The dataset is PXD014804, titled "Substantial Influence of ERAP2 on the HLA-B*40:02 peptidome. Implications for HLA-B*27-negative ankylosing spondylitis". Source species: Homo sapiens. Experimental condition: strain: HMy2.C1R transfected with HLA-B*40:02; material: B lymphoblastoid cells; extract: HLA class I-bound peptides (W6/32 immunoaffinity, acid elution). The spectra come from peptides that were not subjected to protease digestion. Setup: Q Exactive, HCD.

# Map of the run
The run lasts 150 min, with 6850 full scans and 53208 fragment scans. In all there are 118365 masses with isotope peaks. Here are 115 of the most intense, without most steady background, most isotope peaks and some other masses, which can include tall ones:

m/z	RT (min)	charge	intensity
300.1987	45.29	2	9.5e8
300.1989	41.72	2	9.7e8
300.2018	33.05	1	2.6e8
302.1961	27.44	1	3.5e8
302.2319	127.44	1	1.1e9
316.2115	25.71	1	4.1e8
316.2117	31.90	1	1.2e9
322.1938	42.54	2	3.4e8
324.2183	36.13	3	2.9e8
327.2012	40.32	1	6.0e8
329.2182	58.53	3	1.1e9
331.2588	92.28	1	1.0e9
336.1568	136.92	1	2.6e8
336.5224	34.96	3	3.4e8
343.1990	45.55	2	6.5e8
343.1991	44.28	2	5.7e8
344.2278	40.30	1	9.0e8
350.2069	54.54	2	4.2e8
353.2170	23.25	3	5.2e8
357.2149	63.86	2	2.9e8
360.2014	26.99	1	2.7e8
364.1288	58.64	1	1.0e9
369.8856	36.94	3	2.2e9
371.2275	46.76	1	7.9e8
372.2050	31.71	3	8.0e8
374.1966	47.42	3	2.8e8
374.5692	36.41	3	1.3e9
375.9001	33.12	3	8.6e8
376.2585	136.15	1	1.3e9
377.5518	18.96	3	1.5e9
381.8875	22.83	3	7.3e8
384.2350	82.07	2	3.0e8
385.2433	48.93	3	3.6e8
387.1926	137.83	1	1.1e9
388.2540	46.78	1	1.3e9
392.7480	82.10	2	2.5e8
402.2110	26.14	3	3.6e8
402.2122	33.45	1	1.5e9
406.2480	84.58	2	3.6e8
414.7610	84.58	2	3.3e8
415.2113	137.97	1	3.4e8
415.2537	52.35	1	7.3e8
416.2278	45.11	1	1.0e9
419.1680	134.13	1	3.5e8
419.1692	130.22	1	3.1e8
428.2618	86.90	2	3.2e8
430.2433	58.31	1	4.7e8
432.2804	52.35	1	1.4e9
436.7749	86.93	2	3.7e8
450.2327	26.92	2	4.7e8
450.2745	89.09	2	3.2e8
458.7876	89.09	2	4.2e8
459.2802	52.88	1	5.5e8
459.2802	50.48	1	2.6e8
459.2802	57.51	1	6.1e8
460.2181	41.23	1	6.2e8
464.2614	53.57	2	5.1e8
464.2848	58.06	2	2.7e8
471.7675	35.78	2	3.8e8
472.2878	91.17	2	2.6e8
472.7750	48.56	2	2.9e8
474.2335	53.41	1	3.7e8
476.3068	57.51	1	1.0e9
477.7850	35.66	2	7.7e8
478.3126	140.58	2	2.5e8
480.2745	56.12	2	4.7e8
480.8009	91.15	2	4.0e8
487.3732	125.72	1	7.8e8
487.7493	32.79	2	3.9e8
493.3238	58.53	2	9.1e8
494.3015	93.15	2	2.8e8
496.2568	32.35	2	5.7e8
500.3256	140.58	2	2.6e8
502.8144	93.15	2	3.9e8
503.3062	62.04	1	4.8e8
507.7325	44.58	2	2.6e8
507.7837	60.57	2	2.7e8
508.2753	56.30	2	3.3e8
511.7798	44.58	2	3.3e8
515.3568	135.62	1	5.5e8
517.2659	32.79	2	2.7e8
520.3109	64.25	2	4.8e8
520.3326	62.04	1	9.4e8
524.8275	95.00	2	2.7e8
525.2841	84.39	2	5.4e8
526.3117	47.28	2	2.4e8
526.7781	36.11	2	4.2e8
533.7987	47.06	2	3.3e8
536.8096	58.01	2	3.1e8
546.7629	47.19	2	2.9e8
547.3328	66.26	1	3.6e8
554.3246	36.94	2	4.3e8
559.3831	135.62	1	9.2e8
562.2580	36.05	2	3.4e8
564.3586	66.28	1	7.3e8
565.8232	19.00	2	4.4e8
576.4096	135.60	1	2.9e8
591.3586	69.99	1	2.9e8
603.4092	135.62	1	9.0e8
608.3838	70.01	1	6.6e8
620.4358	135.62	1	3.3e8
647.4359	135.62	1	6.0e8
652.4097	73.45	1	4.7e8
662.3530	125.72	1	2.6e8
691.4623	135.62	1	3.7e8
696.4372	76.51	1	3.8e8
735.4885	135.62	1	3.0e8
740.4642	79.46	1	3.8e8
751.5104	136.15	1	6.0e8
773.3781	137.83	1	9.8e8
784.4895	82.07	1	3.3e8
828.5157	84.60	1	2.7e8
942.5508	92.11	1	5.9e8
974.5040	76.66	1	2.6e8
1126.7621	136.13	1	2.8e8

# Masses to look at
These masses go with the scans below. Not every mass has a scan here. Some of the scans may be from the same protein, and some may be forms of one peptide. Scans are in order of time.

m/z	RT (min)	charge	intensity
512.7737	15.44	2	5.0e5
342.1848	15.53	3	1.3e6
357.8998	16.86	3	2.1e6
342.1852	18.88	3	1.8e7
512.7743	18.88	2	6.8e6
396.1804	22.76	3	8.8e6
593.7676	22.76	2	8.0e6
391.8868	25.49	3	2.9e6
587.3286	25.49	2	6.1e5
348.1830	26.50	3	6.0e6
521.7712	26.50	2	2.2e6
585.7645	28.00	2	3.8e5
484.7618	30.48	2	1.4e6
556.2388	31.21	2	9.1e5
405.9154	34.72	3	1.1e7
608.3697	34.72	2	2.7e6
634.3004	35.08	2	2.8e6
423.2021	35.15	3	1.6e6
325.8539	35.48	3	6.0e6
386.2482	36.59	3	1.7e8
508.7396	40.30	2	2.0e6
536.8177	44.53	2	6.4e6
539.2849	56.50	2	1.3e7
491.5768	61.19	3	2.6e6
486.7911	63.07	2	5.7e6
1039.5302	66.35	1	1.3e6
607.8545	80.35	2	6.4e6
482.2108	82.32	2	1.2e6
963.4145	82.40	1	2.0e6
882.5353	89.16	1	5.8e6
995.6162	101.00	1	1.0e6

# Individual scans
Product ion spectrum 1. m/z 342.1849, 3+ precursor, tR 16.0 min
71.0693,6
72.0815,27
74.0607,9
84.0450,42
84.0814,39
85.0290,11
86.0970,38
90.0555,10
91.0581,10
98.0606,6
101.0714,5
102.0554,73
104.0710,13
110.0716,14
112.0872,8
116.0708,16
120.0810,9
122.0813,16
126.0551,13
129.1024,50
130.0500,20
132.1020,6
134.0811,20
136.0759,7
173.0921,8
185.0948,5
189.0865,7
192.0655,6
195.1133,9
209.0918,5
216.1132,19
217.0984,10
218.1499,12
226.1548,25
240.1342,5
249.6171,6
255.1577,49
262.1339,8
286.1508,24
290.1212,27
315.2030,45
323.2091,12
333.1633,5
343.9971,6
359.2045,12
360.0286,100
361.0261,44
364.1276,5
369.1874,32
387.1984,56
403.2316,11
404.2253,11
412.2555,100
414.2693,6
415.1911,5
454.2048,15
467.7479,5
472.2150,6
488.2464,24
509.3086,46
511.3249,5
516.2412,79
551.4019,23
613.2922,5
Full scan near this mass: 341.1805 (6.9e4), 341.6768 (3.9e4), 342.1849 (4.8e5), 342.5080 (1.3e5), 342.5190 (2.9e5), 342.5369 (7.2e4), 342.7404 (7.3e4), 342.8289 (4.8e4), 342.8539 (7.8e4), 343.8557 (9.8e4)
Rank 1: RETEPPPKA
Match confidence: 0.99
Other candidates: none close
Protein: DNA ligase 1 (LIG1, P18858)
Peak identities: 412.26 = y4, 516.24 = b4, 102.06 = imm E, 387.20 = b3, 255.16 = y5^2, 509.31 = y5, 315.20 = y3, 84.05 = imm E-18, 84.08 = imm K-17, 369.19 = b3-18, 488.25 = a4, 286.15 = b2, 323.21 = internal PPK, 218.15 = y2, 359.20 = a3, 90.06 = y1, 74.06 = imm T, 112.09 = imm R-17, 249.62 = b4-18^2, 613.29 = b5, 185.09 = b3-18^2

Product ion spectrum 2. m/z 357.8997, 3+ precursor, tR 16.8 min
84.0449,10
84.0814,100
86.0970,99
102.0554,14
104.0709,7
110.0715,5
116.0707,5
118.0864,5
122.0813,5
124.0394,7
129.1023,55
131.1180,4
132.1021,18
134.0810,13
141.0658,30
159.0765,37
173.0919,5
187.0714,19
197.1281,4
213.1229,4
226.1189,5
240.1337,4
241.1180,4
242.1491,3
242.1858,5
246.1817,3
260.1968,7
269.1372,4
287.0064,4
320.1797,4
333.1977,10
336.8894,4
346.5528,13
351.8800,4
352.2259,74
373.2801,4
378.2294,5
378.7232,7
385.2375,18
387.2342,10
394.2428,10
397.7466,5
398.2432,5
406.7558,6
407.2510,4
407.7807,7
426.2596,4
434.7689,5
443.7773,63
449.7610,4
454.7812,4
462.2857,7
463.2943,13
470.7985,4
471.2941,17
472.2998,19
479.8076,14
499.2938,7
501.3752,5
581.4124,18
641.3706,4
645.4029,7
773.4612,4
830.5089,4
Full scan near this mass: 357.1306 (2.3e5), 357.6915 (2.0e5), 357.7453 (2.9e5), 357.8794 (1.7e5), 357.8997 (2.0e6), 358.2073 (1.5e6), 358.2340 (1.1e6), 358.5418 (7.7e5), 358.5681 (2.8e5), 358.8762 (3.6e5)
Rank 1: KEANKKLKL
Match confidence: 0.99
Other candidates: none close
Protein: ORC ubiquitin ligase 1 (OBI1, Q5W0B1)
Peak identities: 84.08 = imm K-17, 86.10 = imm L/I, 352.23 = p-17^3, 472.30 = y8^2, 132.10 = y1, 102.06 = imm E, 463.29 = y8-18^2, 84.04 = imm E-18, 407.78 = y7^2, 462.29 = b8-17^2, 260.20 = y2, 406.76 = b7^2, 242.19 = y2-18, 501.38 = y4, 398.24 = b7-17^2, 397.75 = b7-18^2, 240.13 = b2-18, 241.12 = b2-17, 373.28 = y3, 470.80 = b8^2

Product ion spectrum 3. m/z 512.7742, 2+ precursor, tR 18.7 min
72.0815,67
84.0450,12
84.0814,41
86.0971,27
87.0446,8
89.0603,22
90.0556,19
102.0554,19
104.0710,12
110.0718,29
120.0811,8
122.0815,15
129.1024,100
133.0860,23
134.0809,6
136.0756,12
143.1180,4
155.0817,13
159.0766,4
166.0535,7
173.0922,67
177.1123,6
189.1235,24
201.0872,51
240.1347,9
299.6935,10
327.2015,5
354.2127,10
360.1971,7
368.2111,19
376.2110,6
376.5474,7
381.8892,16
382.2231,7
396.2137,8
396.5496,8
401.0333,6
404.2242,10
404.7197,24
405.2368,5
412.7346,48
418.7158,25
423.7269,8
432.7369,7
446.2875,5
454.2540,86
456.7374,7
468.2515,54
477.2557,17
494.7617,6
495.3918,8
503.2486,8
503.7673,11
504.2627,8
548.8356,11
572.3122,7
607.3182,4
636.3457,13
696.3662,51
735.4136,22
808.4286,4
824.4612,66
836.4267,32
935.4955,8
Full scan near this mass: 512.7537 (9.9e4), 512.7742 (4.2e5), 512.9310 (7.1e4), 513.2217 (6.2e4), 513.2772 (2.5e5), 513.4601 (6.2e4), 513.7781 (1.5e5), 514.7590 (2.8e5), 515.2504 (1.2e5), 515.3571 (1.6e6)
Rank 1: AEKSRTYVA
Match confidence: 0.99
Other candidates: none close
Protein: Alpha-taxilin (TXLNA, P40222)
Peak identities: 72.08 = imm V, 173.09 = a2, 824.46 = y7, 468.25 = b8^2, 201.09 = b2, 696.37 = y6, 412.73 = y7^2, 84.08 = imm K-17, 836.43 = b7, 418.72 = b7^2, 189.12 = y2, 90.06 = y1, 102.06 = imm E, 477.26 = y8^2, 84.05 = imm E-18, 136.08 = imm Y, 503.77 = p-18^2, 404.22 = y7-17^2, 935.50 = b8, 504.26 = p-17^2, 572.31 = b5, 808.43 = a7

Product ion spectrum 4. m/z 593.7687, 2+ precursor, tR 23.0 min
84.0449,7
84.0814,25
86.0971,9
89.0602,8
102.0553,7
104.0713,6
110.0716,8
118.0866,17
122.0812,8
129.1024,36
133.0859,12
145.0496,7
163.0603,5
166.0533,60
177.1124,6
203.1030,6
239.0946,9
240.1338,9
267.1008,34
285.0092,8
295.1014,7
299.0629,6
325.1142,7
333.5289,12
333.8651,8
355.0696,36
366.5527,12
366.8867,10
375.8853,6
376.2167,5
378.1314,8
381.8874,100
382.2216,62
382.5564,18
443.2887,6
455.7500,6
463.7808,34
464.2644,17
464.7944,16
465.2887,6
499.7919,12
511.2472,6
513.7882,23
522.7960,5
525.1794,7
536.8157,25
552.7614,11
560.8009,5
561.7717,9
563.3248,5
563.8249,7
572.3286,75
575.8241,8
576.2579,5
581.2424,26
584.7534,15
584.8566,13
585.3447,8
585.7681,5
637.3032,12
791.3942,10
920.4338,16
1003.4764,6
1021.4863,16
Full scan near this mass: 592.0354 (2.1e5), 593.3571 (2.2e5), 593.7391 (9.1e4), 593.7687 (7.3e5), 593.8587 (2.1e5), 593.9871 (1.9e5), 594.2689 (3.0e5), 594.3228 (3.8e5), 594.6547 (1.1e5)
Rank 1: KEKEFEETM[+15.9949]
Match confidence: 0.99
Other candidates: none close
Protein: Dynactin subunit 1 (DCTN1, Q14203)
Peak identities: 166.05 = y1, 267.10 = y2, 84.08 = imm K-17, 1021.49 = b8, 920.43 = b7, 791.39 = b6, 240.13 = b2-18, 561.77 = p-64^2, 378.13 = y3-18, 102.06 = imm E, 525.18 = y4, 84.04 = imm E-18, 203.10 = y2-64, 511.25 = b8^2, 1003.48 = b8-18

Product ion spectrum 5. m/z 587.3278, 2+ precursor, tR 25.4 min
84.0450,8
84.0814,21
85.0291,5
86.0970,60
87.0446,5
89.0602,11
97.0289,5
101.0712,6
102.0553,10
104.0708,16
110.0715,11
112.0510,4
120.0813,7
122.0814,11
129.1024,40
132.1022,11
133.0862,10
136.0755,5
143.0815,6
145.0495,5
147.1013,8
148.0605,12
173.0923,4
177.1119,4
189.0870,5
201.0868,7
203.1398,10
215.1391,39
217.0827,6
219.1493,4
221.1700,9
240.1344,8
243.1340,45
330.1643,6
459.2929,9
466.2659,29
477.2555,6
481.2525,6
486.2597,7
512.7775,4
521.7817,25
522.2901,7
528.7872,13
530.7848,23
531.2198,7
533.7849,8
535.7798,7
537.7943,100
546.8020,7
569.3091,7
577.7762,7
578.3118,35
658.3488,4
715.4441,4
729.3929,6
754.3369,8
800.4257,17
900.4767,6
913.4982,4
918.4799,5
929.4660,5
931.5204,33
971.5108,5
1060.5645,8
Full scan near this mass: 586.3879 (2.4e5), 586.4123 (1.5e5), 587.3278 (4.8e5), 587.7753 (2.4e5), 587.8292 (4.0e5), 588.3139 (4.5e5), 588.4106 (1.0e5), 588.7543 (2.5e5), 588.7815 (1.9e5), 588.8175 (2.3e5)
Rank 1: IESEQKGKAAL
Match confidence: 0.99
Other candidates: none close
Protein: Cytospin-A (SPECC1L, Q69YQ0)
Peak identities: 86.10 = imm L/I, 243.13 = b2, 215.14 = a2, 578.31 = p-18^2, 931.52 = y9, 466.27 = y9^2, 521.78 = b10^2, 530.78 = y10^2, 84.08 = imm K-17, 132.10 = y1, 203.14 = y2, 102.06 = imm E, 459.29 = y5, 84.05 = imm E-18, 1060.56 = y10, 486.26 = b9^2, 217.08 = internal ES, 101.07 = imm Q, 900.48 = b8, 143.08 = internal AA, 477.26 = b9-18^2, 330.16 = b3, 189.09 = internal ES-28, 971.51 = b9, 715.44 = y7, 512.78 = b10-18^2, 913.50 = y9-18

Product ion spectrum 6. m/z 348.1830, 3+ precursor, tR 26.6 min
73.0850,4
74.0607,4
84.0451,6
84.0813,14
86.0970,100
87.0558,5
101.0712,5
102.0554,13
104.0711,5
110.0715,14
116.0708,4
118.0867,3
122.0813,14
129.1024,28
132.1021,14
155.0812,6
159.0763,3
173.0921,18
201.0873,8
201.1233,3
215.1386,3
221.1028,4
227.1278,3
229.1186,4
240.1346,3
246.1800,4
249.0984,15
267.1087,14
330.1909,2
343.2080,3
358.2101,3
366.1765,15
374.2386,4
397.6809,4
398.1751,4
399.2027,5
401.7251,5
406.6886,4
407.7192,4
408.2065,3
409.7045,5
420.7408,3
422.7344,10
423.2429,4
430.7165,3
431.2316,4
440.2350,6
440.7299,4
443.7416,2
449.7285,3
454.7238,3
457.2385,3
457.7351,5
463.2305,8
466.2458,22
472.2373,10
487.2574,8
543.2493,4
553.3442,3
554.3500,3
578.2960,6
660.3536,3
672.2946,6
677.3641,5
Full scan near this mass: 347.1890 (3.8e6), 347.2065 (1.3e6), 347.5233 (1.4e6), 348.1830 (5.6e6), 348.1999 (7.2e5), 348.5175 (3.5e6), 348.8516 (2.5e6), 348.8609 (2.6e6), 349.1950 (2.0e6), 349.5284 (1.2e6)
Rank 1: VEHVGM[+15.9949]KNL
Match confidence: 0.99
Other candidates: none close
Protein: Pumilio homolog 3 (PUM3, Q15397)
Peak identities: 86.10 = imm L/I, 366.18 = b3, 132.10 = y1, 110.07 = imm H, 84.08 = imm K-17, 102.06 = imm E, 472.24 = y8^2, 463.23 = y8-18^2, 84.05 = imm E-18, 440.24 = y8-64^2, 578.30 = y5, 399.20 = b7^2, 677.36 = y6, 87.06 = imm N, 229.12 = b2, 407.72 = y7^2, 374.24 = y3, 201.12 = a2

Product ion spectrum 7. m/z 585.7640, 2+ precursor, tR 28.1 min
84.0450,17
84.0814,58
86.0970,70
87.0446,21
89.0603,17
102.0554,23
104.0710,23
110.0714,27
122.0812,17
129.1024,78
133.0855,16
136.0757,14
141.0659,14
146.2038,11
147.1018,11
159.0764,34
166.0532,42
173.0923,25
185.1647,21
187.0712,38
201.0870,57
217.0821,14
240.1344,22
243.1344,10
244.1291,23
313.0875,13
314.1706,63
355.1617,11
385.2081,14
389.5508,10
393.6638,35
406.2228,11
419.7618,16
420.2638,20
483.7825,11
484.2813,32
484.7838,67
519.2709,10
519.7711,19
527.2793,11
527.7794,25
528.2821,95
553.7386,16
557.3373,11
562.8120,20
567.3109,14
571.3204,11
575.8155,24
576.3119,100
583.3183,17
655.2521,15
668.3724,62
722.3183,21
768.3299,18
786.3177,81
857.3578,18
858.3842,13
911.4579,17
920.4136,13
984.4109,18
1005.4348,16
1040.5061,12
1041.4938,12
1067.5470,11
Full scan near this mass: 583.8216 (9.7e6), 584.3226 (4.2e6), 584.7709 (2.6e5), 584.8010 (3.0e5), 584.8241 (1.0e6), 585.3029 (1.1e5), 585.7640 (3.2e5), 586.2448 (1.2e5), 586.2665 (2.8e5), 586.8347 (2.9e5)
Rank 1: AELAPNASNHM[+15.9949]
Match confidence: 0.90
Other candidates: none close
Protein: Ras-responsive element-binding protein 1 (RREB1, Q92766)
Peak identities: 786.32 = y7, 86.10 = imm L/I, 314.17 = b3, 201.09 = b2, 166.05 = y1, 393.66 = y7^2, 110.07 = imm H, 173.09 = a2, 102.06 = imm E, 722.32 = y7-64, 857.36 = y8, 84.05 = imm E-18, 385.21 = b4

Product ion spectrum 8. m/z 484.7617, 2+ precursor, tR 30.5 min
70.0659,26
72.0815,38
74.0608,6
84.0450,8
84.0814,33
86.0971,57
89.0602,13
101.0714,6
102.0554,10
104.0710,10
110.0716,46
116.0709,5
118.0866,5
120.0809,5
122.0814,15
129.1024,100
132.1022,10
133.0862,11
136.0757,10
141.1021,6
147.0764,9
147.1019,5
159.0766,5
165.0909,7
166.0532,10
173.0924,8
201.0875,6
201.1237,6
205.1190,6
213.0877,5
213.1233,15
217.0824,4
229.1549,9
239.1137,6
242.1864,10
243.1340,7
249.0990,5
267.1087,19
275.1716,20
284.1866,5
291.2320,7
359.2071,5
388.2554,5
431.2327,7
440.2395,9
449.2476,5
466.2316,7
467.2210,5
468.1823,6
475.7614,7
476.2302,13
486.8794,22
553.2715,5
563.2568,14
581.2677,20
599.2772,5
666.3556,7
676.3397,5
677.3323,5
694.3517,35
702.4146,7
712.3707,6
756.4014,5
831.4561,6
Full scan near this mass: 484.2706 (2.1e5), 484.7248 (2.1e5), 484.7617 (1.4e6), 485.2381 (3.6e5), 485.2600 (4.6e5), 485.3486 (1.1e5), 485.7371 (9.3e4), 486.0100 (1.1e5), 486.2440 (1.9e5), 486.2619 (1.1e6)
Rank 1: HENSILKGA
Match confidence: 0.99
Other candidates: none close
Protein: Dynactin subunit 1 (DCTN1, Q14203)
Peak identities: 86.10 = imm L/I, 110.07 = imm H, 694.35 = b6, 84.08 = imm K-17, 275.17 = y3, 581.27 = b5, 267.11 = b2, 563.26 = b5-18, 102.06 = imm E, 440.24 = b8^2, 147.08 = y2, 84.05 = imm E-18, 702.41 = y7, 431.23 = b8-18^2, 475.76 = p-18^2, 666.36 = a6, 831.46 = y8, 239.11 = a2, 468.18 = b4, 676.34 = b6-18, 249.10 = b2-18, 553.27 = a5, 388.26 = y4

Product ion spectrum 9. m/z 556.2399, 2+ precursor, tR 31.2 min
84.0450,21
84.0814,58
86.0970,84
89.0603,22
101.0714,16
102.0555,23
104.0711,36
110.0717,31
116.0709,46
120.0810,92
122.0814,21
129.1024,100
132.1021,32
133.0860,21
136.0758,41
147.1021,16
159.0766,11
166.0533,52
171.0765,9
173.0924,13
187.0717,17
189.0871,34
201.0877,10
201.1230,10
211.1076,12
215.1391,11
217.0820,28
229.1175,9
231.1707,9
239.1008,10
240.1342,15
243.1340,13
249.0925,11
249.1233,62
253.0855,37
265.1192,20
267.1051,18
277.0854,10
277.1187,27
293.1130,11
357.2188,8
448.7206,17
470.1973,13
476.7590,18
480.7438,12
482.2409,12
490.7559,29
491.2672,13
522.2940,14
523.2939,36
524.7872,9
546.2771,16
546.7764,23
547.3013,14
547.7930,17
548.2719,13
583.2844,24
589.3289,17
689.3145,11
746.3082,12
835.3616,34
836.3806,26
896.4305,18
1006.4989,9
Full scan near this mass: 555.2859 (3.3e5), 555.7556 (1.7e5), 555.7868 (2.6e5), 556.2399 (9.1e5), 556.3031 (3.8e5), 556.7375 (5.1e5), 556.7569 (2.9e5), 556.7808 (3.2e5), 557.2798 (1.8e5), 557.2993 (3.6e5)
Rank 1: FESSSHAISM[+15.9949]
Match confidence: 0.90
Other candidates: none close
Protein: Exocyst complex component 4 (EXOC4, Q96A65)
Peak identities: 120.08 = imm F, 86.10 = imm L/I, 249.12 = a2, 166.05 = y1, 253.09 = y2, 189.09 = y2-64, 835.36 = y8, 110.07 = imm H, 277.12 = b2, 102.06 = imm E, 84.05 = imm E-18, 746.31 = b7

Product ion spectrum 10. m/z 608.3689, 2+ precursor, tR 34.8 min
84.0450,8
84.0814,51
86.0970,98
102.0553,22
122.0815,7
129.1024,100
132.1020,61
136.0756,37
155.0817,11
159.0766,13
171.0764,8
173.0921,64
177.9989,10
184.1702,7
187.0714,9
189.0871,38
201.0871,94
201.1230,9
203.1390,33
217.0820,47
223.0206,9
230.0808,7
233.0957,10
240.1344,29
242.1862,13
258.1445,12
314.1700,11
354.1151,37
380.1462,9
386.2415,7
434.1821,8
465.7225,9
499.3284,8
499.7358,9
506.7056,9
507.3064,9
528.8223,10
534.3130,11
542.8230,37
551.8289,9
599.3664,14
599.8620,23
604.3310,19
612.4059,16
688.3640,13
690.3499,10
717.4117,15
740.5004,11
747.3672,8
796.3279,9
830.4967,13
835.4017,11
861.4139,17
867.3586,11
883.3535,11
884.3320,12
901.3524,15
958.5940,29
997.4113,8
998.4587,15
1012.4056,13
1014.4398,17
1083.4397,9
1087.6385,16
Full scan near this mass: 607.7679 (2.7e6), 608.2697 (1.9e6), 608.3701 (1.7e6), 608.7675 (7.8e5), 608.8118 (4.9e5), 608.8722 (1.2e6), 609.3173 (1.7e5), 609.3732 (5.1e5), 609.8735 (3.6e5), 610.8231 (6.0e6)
Rank 1: KEKLLKGESAL
Match confidence: 0.99
Other candidates: none close
Protein: Arf-GAP with coiled-coil, ANK repeat and PH domain-containing protein 2 (ACAP2, Q15057)
Peak identities: 86.10 = imm L/I, 132.10 = y1, 84.08 = imm K-17, 542.82 = b10^2, 203.14 = y2, 958.59 = y9, 240.13 = b2-18, 599.86 = p-17^2, 102.06 = imm E, 604.33 = y6, 1087.64 = y10, 612.41 = b5, 717.41 = y7, 599.37 = p-18^2, 830.50 = y8, 258.14 = b2, 534.31 = b10-17^2, 740.50 = b6, 507.31 = b9^2, 84.05 = imm E-18, 499.33 = b4, 386.24 = b3
Probable second peptide in the scan: SEYM[+15.9949]NNKEAL (2+, m/z 607.77): 217.08 = b2, 380.15 = b3, 688.36 = y6, 835.40 = y7, 998.46 = y8, 1012.41 = b8, 1083.44 = b9

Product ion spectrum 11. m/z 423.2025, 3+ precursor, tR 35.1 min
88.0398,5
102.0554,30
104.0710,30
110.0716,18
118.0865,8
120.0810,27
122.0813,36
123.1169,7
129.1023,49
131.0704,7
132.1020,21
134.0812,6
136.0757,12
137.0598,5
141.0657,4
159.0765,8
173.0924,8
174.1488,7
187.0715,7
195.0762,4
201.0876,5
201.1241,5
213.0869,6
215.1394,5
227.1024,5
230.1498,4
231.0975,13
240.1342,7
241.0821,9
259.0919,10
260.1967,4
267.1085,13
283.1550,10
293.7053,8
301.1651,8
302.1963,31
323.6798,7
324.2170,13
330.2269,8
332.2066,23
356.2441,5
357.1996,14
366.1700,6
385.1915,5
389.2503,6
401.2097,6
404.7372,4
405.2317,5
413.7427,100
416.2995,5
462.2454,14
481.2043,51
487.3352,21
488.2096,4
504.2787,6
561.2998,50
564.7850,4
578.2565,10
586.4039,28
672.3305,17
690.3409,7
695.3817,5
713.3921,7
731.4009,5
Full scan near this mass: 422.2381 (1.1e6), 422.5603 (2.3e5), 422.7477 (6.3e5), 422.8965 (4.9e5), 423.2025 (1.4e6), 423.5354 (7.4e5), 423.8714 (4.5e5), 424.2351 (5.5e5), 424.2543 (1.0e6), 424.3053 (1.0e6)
Rank 1: HEVDPEGDRTI
Match confidence: 0.99
Other candidates: none close
Protein: Interferon-induced GTP-binding protein Mx2 (MX2, P20592)
Peak identities: 481.20 = b4, 561.30 = y5, 102.06 = imm E, 132.10 = y1, 110.07 = imm H, 672.33 = y6-18, 267.11 = b2, 578.26 = b5, 690.34 = y6, 389.25 = y3, 504.28 = y4, 88.04 = imm D, 385.19 = y7-18^2, 215.14 = y2-18

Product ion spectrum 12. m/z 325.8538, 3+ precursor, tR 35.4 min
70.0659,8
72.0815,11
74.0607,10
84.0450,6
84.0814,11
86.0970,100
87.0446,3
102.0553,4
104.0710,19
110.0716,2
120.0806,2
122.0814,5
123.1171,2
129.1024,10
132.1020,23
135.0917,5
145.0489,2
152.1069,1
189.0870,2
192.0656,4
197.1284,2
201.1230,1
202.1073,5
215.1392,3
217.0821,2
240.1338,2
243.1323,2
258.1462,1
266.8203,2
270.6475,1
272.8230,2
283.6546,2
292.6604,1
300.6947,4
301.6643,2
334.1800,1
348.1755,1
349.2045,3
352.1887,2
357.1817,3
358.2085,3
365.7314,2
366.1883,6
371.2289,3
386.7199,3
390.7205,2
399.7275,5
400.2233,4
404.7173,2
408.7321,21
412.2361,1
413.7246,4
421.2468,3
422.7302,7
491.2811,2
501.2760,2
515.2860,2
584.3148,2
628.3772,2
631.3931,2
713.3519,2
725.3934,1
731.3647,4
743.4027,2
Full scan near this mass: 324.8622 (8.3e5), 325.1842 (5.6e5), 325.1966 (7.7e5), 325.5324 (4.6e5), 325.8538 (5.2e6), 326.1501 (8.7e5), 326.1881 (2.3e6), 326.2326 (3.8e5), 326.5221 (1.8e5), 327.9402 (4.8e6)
Rank 1: TEKRISEI
Match confidence: 0.65
Other candidates: TSKRELEL - 0.05; something else - 0.30
Protein: Erlin-1 (ERLIN1, O75477), if the peptide is right
Peak identities for the leading candidate: 86.10 = imm L/I, 132.10 = y1, 84.08 = imm K-17, 74.06 = a1, 422.73 = b7^2, 84.05 = imm E-18, 413.72 = b7-18^2, 102.06 = imm E, 349.20 = b6-18^2, 358.21 = b6^2, 628.38 = b5, 189.09 = internal SE-28, 243.13 = y2-18, 217.08 = internal SE, 258.15 = b4^2, 201.12 = internal IS, 348.18 = y3

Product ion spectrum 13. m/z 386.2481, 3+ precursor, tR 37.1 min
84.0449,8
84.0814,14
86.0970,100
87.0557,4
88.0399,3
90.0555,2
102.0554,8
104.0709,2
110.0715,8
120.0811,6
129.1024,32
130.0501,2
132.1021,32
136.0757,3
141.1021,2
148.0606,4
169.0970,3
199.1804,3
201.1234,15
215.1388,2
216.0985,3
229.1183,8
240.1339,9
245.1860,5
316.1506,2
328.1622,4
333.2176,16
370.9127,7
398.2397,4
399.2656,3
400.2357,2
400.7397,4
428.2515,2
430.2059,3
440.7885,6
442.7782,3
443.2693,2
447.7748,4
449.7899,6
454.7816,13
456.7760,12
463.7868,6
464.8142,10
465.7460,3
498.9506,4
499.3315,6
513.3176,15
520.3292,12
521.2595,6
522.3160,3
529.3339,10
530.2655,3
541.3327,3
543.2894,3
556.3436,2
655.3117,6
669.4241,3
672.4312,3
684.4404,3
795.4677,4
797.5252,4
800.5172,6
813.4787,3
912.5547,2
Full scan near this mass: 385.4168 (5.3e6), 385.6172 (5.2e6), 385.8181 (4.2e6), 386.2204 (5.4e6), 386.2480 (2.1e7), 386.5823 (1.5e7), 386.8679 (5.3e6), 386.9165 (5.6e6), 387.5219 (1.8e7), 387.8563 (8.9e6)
Rank 1: no reliable match

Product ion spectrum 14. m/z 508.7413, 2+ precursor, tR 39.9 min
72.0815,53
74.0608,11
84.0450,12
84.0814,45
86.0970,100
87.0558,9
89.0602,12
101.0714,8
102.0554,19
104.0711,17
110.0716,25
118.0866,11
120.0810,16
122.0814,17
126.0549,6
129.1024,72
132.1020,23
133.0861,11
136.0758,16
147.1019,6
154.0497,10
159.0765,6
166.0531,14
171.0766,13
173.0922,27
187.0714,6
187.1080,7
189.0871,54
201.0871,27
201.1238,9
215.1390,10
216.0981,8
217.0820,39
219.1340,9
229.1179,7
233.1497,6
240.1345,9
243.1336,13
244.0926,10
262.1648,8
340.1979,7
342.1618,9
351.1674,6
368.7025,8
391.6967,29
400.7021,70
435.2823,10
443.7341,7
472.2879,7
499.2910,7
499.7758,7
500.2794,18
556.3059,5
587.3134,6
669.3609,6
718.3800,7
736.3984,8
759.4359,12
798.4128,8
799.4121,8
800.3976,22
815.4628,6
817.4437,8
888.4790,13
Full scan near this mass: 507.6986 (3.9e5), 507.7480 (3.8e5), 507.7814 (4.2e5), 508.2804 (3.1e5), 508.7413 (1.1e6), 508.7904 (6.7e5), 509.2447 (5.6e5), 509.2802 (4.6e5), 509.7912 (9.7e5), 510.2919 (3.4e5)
Rank 1: SEPM[+15.9949]LSHTV
Match confidence: 0.95
Other candidates: none close
Protein: ORC ubiquitin ligase 1 (OBI1, Q5W0B1)
Peak identities: 86.10 = imm L/I, 400.70 = y7^2, 189.09 = a2, 72.08 = imm V, 217.08 = b2, 391.70 = y7-18^2, 110.07 = imm H, 800.40 = y7, 102.06 = imm E, 84.05 = imm E-18, 74.06 = imm T, 118.09 = y1, 201.12 = y2-18, 219.13 = y2, 368.70 = y7-64^2, 736.40 = y7-64, 556.31 = y5

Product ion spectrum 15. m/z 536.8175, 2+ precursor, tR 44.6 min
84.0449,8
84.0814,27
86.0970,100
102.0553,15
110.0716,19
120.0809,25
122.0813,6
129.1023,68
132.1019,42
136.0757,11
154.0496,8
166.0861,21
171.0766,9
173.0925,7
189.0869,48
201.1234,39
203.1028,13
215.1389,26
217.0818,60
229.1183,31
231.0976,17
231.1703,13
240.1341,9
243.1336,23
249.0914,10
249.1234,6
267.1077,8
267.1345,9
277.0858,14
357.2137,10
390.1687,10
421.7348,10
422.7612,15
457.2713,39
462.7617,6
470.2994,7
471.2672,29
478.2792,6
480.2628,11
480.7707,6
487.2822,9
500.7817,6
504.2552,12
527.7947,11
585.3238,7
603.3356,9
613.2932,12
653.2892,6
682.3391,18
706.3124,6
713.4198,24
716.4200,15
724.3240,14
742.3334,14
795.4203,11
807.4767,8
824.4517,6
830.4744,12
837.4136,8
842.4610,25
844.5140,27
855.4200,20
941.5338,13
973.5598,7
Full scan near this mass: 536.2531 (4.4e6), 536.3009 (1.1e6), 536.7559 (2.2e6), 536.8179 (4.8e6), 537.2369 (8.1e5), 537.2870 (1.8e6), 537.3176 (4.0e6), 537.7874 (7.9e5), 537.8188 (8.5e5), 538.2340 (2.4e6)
Rank 1: VEKLKDEVL
Match confidence: 0.99
Other candidates: none close
Protein: Dynactin subunit 1 (DCTN1, Q14203)
Peak identities: 86.10 = imm L/I, 132.10 = y1, 201.12 = a2, 229.12 = b2, 471.27 = b8^2, 844.51 = y7, 84.08 = imm K-17, 842.46 = b7, 713.42 = b6, 716.42 = y6, 422.76 = y7^2, 102.06 = imm E, 941.53 = b8, 231.17 = y2, 357.21 = b3, 421.73 = b7^2, 603.34 = y5, 487.28 = y8^2, 84.04 = imm E-18, 973.56 = y8, 470.30 = b4, 585.32 = y5-18, 478.28 = y8-18^2, 824.45 = b7-18

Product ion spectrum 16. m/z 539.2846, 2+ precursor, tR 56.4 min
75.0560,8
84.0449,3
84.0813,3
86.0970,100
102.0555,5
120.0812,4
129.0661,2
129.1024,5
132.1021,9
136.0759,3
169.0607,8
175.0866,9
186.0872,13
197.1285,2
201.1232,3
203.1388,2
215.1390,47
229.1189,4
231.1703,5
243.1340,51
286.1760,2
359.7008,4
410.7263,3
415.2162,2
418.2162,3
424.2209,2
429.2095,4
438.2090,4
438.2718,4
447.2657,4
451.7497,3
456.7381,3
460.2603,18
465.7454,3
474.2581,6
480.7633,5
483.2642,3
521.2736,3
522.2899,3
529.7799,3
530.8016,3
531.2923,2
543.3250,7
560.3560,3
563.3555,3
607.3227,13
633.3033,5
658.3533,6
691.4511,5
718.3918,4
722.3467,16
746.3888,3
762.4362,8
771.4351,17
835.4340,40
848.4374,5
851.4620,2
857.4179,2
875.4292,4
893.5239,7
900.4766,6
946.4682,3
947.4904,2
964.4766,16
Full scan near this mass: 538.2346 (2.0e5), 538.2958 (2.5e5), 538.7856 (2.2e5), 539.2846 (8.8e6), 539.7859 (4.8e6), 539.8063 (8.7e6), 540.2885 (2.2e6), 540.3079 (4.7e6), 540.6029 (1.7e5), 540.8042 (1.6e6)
Rank 1: IELDM[+15.9949]RTIA
Match confidence: 0.99
Other candidates: none close
Protein: Biogenesis of lysosome-related organelles complex 1 subunit 1 (BLOC1S1, P78537)
Peak identities: 86.10 = imm L/I, 243.13 = b2, 215.14 = a2, 835.43 = y7, 771.44 = y7-64, 722.35 = y6, 964.48 = y8, 607.32 = y5, 543.33 = y5-64, 900.48 = y8-64, 658.35 = y6-64, 102.06 = imm E, 875.43 = b7, 429.21 = b7-18^2, 229.12 = internal LD, 946.47 = y8-18, 418.22 = y7^2, 201.12 = internal LD-28, 84.04 = imm E-18, 203.14 = y2, 857.42 = b7-18, 286.18 = y3-18

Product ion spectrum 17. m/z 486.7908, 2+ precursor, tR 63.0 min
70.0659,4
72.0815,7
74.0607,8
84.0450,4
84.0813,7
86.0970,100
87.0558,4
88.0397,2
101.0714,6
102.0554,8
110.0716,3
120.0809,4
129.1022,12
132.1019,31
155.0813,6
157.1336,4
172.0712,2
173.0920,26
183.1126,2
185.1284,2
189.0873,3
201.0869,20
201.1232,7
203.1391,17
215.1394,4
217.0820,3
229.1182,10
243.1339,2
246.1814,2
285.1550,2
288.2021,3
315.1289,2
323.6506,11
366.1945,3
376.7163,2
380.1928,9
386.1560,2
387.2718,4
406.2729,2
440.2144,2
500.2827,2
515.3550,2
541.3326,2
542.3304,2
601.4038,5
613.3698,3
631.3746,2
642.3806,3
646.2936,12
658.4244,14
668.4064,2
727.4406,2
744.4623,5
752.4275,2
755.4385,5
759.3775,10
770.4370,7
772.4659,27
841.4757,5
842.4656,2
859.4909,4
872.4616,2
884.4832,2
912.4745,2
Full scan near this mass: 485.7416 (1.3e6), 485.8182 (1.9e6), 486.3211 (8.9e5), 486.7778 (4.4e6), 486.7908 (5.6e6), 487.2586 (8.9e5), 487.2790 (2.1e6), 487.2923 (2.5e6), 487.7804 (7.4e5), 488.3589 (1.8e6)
Rank 1: LDLKATQAL
Match confidence: 0.99
Other candidates: none close
Protein: Eukaryotic initiation factor 4A-I (EIF4A1, P60842)
Peak identities: 86.10 = imm L/I, 132.10 = y1, 173.09 = internal AT, 203.14 = y2, 229.12 = b2, 74.06 = imm T, 84.08 = imm K-17, 201.12 = a2, 770.44 = b7, 101.07 = imm Q, 155.08 = internal AT-18, 744.46 = y7, 841.48 = b8, 84.05 = imm Q-17, 859.49 = y8, 613.37 = y6-18, 642.38 = b6, 185.13 = y2-18, 842.47 = y8-17, 727.44 = y7-17, 631.37 = y6, 376.72 = b7-18^2, 752.43 = b7-18, 541.33 = b5, 88.04 = imm D
Probable second peptide in the scan: AENGLTVRL (2+, m/z 486.78): 201.09 = b2, 288.20 = y2, 315.13 = b3, 387.27 = y3, 601.40 = y5, 658.42 = y6, 772.47 = y7

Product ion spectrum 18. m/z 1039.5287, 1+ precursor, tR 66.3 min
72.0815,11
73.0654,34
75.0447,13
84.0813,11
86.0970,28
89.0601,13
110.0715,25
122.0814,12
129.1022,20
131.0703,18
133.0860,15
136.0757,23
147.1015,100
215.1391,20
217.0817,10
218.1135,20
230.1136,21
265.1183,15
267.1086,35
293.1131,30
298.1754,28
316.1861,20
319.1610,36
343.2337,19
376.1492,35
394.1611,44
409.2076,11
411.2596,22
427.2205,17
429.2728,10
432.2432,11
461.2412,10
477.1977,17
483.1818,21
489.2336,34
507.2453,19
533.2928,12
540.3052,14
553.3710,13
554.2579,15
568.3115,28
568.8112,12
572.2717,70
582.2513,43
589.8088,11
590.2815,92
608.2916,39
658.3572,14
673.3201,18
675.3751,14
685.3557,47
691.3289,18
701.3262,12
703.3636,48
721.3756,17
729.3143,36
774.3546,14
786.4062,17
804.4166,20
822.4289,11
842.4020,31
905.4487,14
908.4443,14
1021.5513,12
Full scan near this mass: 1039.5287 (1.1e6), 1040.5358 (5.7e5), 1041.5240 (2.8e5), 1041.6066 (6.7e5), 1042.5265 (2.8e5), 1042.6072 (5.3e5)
Rank 1: YETLTITQA
Match confidence: 0.99
Other candidates: none close
Protein: Eukaryotic initiation factor 4A-I (EIF4A1, P60842) (or a close relative)
Peak identities: 590.28 = b5-18, 703.36 = b6-18, 394.16 = b3, 608.29 = b5, 319.16 = y3, 489.23 = b4-18, 293.11 = b2, 298.18 = internal TLT-18, 86.10 = imm L/I, 136.08 = imm Y, 316.19 = internal TLT, 804.42 = b7-18, 218.11 = y2, 507.25 = b4, 721.38 = b6, 265.12 = a2, 533.29 = y5, 822.43 = b7, 432.24 = y4, 429.27 = internal TLTI

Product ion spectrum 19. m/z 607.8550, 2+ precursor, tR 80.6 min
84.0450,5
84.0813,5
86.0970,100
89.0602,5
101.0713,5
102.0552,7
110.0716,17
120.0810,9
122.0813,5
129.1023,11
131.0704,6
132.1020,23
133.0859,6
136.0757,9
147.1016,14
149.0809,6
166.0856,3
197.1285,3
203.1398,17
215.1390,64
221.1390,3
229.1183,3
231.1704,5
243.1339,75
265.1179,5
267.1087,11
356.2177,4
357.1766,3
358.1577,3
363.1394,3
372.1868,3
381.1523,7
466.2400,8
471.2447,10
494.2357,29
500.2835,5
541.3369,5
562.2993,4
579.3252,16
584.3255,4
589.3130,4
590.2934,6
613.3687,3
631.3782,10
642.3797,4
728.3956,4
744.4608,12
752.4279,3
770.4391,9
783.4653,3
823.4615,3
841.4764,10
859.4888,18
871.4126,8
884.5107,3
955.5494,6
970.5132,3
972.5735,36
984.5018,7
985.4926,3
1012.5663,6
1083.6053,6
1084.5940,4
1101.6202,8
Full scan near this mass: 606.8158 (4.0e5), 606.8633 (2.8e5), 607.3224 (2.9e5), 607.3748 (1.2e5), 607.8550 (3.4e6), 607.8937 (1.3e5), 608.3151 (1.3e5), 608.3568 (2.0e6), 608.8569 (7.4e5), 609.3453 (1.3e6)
Compared with scan 17, this peptide measures about 242.13 Da heavier. The peaks in common include scan 17's y1, y2, y6, y7 and y8. Moved by the same mass: scan 17's b2 to 471.24 (b4 here), b5 to 783.47 (b7 here), b6 to 884.51 (b8 here), b7 to 1012.57 (b9 here), b8 to 1083.61 (b10 here).
Rank 1: IELDLKATQAL
Match confidence: 0.99
Other candidates: none close
Protein: Eukaryotic initiation factor 4A-I (EIF4A1, P60842)
Peak identities: 86.10 = imm L/I, 243.13 = b2, 215.14 = a2, 972.57 = y9, 132.10 = y1, 859.49 = y8, 203.14 = y2, 744.46 = y7, 841.48 = y8-18, 471.24 = b4, 631.38 = y6, 1101.62 = y10, 102.06 = imm E, 1083.61 = b10, 955.55 = y9-17, 1012.57 = b9, 101.07 = imm Q, 84.08 = imm K-17, 84.05 = imm E-18, 1084.59 = y10-17, 356.22 = b3, 584.33 = b5, 783.47 = b7, 372.19 = internal ATQA, 613.37 = y6-18, 884.51 = b8, 229.12 = internal LD

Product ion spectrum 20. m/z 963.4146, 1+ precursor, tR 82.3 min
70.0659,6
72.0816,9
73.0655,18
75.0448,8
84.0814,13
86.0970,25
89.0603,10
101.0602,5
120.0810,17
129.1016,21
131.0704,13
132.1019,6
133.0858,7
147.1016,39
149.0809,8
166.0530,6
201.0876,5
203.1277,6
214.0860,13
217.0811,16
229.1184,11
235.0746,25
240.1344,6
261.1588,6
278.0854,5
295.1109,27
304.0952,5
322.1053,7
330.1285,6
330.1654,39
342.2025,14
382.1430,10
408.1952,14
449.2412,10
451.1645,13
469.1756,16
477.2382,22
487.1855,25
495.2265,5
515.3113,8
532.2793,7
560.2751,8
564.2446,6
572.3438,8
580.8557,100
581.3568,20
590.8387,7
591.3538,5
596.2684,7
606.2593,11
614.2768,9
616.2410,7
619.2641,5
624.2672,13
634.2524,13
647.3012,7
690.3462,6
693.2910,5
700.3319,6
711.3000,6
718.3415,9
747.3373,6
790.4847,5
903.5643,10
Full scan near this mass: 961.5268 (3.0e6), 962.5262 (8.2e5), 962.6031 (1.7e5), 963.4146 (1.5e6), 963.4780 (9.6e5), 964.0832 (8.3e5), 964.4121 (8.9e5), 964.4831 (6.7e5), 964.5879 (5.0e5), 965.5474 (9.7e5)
Rank 1: SELFM[+15.9949]SSF
Match confidence: 0.99
Other candidates: none close
Protein: Interleukin-32 (IL32, P24001)
Peak identities: 330.17 = b3, 86.10 = imm L/I, 487.19 = y4, 477.24 = b4, 120.08 = imm F, 469.18 = y4-18, 217.08 = b2, 408.20 = internal LFM[+15.9949], 634.25 = y5, 624.27 = b5, 606.26 = b5-18, 382.14 = internal FM[+15.9949]S, 449.24 = a4, 322.11 = internal M[+15.9949]SS, 616.24 = y5-18, 647.30 = b6-64, 711.30 = b6, 747.34 = y6, 693.29 = b6-18, 495.23 = internal LFM[+15.9949]S, 304.10 = internal M[+15.9949]SS-18

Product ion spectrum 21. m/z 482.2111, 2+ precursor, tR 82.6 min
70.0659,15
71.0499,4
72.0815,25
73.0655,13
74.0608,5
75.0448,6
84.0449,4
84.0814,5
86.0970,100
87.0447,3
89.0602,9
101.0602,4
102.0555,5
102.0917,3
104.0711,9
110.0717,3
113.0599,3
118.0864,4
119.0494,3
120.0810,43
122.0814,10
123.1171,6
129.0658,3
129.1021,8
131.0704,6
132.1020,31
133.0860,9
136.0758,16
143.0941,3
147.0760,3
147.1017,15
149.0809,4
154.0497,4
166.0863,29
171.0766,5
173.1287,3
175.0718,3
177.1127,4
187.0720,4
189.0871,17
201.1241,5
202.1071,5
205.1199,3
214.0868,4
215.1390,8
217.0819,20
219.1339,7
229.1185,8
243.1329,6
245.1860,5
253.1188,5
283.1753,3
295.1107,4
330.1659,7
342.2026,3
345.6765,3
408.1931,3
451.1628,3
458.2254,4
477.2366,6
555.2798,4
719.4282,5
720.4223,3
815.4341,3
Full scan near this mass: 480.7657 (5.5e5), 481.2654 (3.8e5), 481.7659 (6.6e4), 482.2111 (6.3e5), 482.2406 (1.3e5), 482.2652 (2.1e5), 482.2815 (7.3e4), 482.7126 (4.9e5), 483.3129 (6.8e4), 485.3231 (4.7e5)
The same neutral mass as scan 20, at another charge and at about the same time. Shared peaks include that scan's b2, b3 and b4.
Rank 1: SELFM[+15.9949]SSF
Match confidence: 0.99
Other candidates: none close
Protein: Interleukin-32 (IL32, P24001)
Peak identities: 86.10 = imm L/I, 120.08 = imm F, 166.09 = y1, 217.08 = b2, 189.09 = a2, 330.17 = b3, 477.24 = b4, 253.12 = y2, 102.06 = imm E, 84.04 = imm E-18, 408.19 = internal LFM[+15.9949]

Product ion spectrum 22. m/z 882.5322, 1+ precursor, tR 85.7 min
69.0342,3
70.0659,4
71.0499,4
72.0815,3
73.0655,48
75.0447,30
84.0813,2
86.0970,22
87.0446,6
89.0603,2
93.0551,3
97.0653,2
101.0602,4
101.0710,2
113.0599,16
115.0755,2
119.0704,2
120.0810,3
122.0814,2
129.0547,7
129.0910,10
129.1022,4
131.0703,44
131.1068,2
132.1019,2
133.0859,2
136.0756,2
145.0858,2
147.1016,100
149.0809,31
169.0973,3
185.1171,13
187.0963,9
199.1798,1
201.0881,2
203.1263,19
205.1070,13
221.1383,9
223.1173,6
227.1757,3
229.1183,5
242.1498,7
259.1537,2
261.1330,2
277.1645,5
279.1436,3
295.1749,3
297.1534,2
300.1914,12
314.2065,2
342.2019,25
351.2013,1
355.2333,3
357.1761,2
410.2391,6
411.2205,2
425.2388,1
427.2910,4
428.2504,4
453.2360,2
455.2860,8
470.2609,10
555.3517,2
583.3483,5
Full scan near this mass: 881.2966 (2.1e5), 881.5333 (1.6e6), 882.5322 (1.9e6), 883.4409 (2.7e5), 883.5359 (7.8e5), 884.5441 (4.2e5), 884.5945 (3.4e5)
Rank 1: IDILQPAI
Match confidence: 0.85
Other candidates: IDIIQPAL - 0.05
Protein: Fanconi anemia group D2 protein (FANCD2, Q9BXW9) (or a close relative)
Peak identities for the leading candidate: 342.20 = b3, 86.10 = imm L/I, 300.19 = y3, 455.29 = b4, 410.24 = y4-18, 583.35 = b5, 229.12 = b2, 427.29 = a4, 428.25 = y4, 70.07 = imm P, 314.21 = a3, 132.10 = y1, 555.35 = a5, 101.07 = imm Q, 411.22 = y4-17

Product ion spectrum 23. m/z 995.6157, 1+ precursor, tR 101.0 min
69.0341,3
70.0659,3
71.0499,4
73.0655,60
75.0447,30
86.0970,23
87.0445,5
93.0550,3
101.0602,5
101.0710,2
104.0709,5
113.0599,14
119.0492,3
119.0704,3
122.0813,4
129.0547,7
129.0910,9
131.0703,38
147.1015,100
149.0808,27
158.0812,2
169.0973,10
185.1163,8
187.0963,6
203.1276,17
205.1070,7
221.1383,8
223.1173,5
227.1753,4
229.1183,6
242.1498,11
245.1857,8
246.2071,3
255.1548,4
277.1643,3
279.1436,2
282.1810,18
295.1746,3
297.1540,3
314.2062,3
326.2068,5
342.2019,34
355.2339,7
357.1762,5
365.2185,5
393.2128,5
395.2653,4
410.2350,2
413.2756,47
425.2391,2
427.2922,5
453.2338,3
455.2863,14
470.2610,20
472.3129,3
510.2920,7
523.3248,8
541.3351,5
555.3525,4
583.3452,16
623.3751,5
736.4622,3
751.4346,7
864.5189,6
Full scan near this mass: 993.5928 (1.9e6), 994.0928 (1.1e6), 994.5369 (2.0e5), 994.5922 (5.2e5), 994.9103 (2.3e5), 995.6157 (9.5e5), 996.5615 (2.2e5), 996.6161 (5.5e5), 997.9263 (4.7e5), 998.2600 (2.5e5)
Relative to scan 22, this peptide measures about 113.08 Da heavier. Shared peaks include that scan's b2, b3, b4 and b5. Moved by the same mass: that scan's y1 to 245.19 (y2 here), y3 to 413.28 (y4 here), y4 to 541.34 (y5 here).
Rank 1: IDILQPAII
Match confidence: 0.99
Other candidates: none close
Protein: Fanconi anemia group D2 protein (FANCD2, Q9BXW9)
Peak identities: 413.28 = y4, 342.20 = b3, 86.10 = imm L/I, 470.26 = internal DILQ, 282.18 = internal PAI, 583.35 = b5, 455.29 = b4, 245.19 = y2, 751.43 = b7, 355.23 = internal ILQ, 229.12 = b2, 864.52 = b8, 541.34 = y5, 427.29 = a4, 227.18 = y2-18, 555.35 = a5, 395.27 = y4-18, 314.21 = a3, 297.15 = internal QPA, 70.07 = imm P, 101.07 = imm Q

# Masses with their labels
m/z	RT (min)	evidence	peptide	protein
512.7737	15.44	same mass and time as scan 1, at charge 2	RETEPPPKA	LIG1
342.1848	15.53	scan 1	RETEPPPKA	LIG1
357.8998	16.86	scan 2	KEANKKLKL	OBI1
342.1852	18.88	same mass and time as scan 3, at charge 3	AEKSRTYVA	TXLNA
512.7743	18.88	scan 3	AEKSRTYVA	TXLNA
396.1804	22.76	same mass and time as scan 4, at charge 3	KEKEFEETM[+15.9949]	DCTN1
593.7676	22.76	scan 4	KEKEFEETM[+15.9949]	DCTN1
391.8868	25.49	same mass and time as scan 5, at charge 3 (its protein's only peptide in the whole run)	IESEQKGKAAL	SPECC1L (rests on one peptide)
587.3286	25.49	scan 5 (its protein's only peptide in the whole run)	IESEQKGKAAL	SPECC1L (rests on one peptide)
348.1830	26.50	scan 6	VEHVGM[+15.9949]KNL	PUM3
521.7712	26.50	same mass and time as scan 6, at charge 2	VEHVGM[+15.9949]KNL	PUM3
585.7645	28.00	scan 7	AELAPNASNHM[+15.9949]	RREB1
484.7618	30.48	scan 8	HENSILKGA	DCTN1
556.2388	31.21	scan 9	FESSSHAISM[+15.9949]	EXOC4
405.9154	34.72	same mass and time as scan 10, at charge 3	KEKLLKGESAL	ACAP2
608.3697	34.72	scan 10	KEKLLKGESAL	ACAP2
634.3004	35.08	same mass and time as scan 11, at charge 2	HEVDPEGDRTI	MX2
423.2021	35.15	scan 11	HEVDPEGDRTI	MX2
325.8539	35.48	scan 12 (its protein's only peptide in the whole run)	TEKRISEI (uncertain)	ERLIN1, if the peptide is right (rests on one peptide)
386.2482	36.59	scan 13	not assigned	-
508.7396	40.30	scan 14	SEPM[+15.9949]LSHTV	OBI1
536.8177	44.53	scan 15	VEKLKDEVL	DCTN1
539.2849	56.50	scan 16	IELDM[+15.9949]RTIA	BLOC1S1
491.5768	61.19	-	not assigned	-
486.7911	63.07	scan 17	LDLKATQAL	EIF4A1
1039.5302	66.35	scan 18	YETLTITQA	EIF4A1 (or a close relative)
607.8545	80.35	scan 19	IELDLKATQAL	EIF4A1
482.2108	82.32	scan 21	SELFM[+15.9949]SSF	IL32
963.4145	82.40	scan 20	SELFM[+15.9949]SSF	IL32
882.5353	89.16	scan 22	IDILQPAI	FANCD2 (or a close relative)
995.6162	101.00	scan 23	IDILQPAII	FANCD2

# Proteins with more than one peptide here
- Scans 2 and 14: 2 peptides of ORC ubiquitin ligase 1 (OBI1, Q5W0B1). These scans cover residues 75-83 and 182-190 of its 726 residues.
- Scans 4, 8 and 15: 3 peptides of Dynactin subunit 1 (DCTN1, Q14203). These scans cover residues 1008-1016, 1109-1117 and 1199-1207 of its 1278 residues.
- Scans 17, 18 and 19: 3 peptides of Eukaryotic initiation factor 4A-I (EIF4A1, P60842). These scans cover residues 94-104 and 267-275 of its 406 residues. 1 of the peptides could also come from a close relative.
- Scans 22 and 23: 2 peptides of Fanconi anemia group D2 protein (FANCD2, Q9BXW9). These scans cover residues 142-150 of its 1451 residues. 1 of the peptides could also come from a close relative.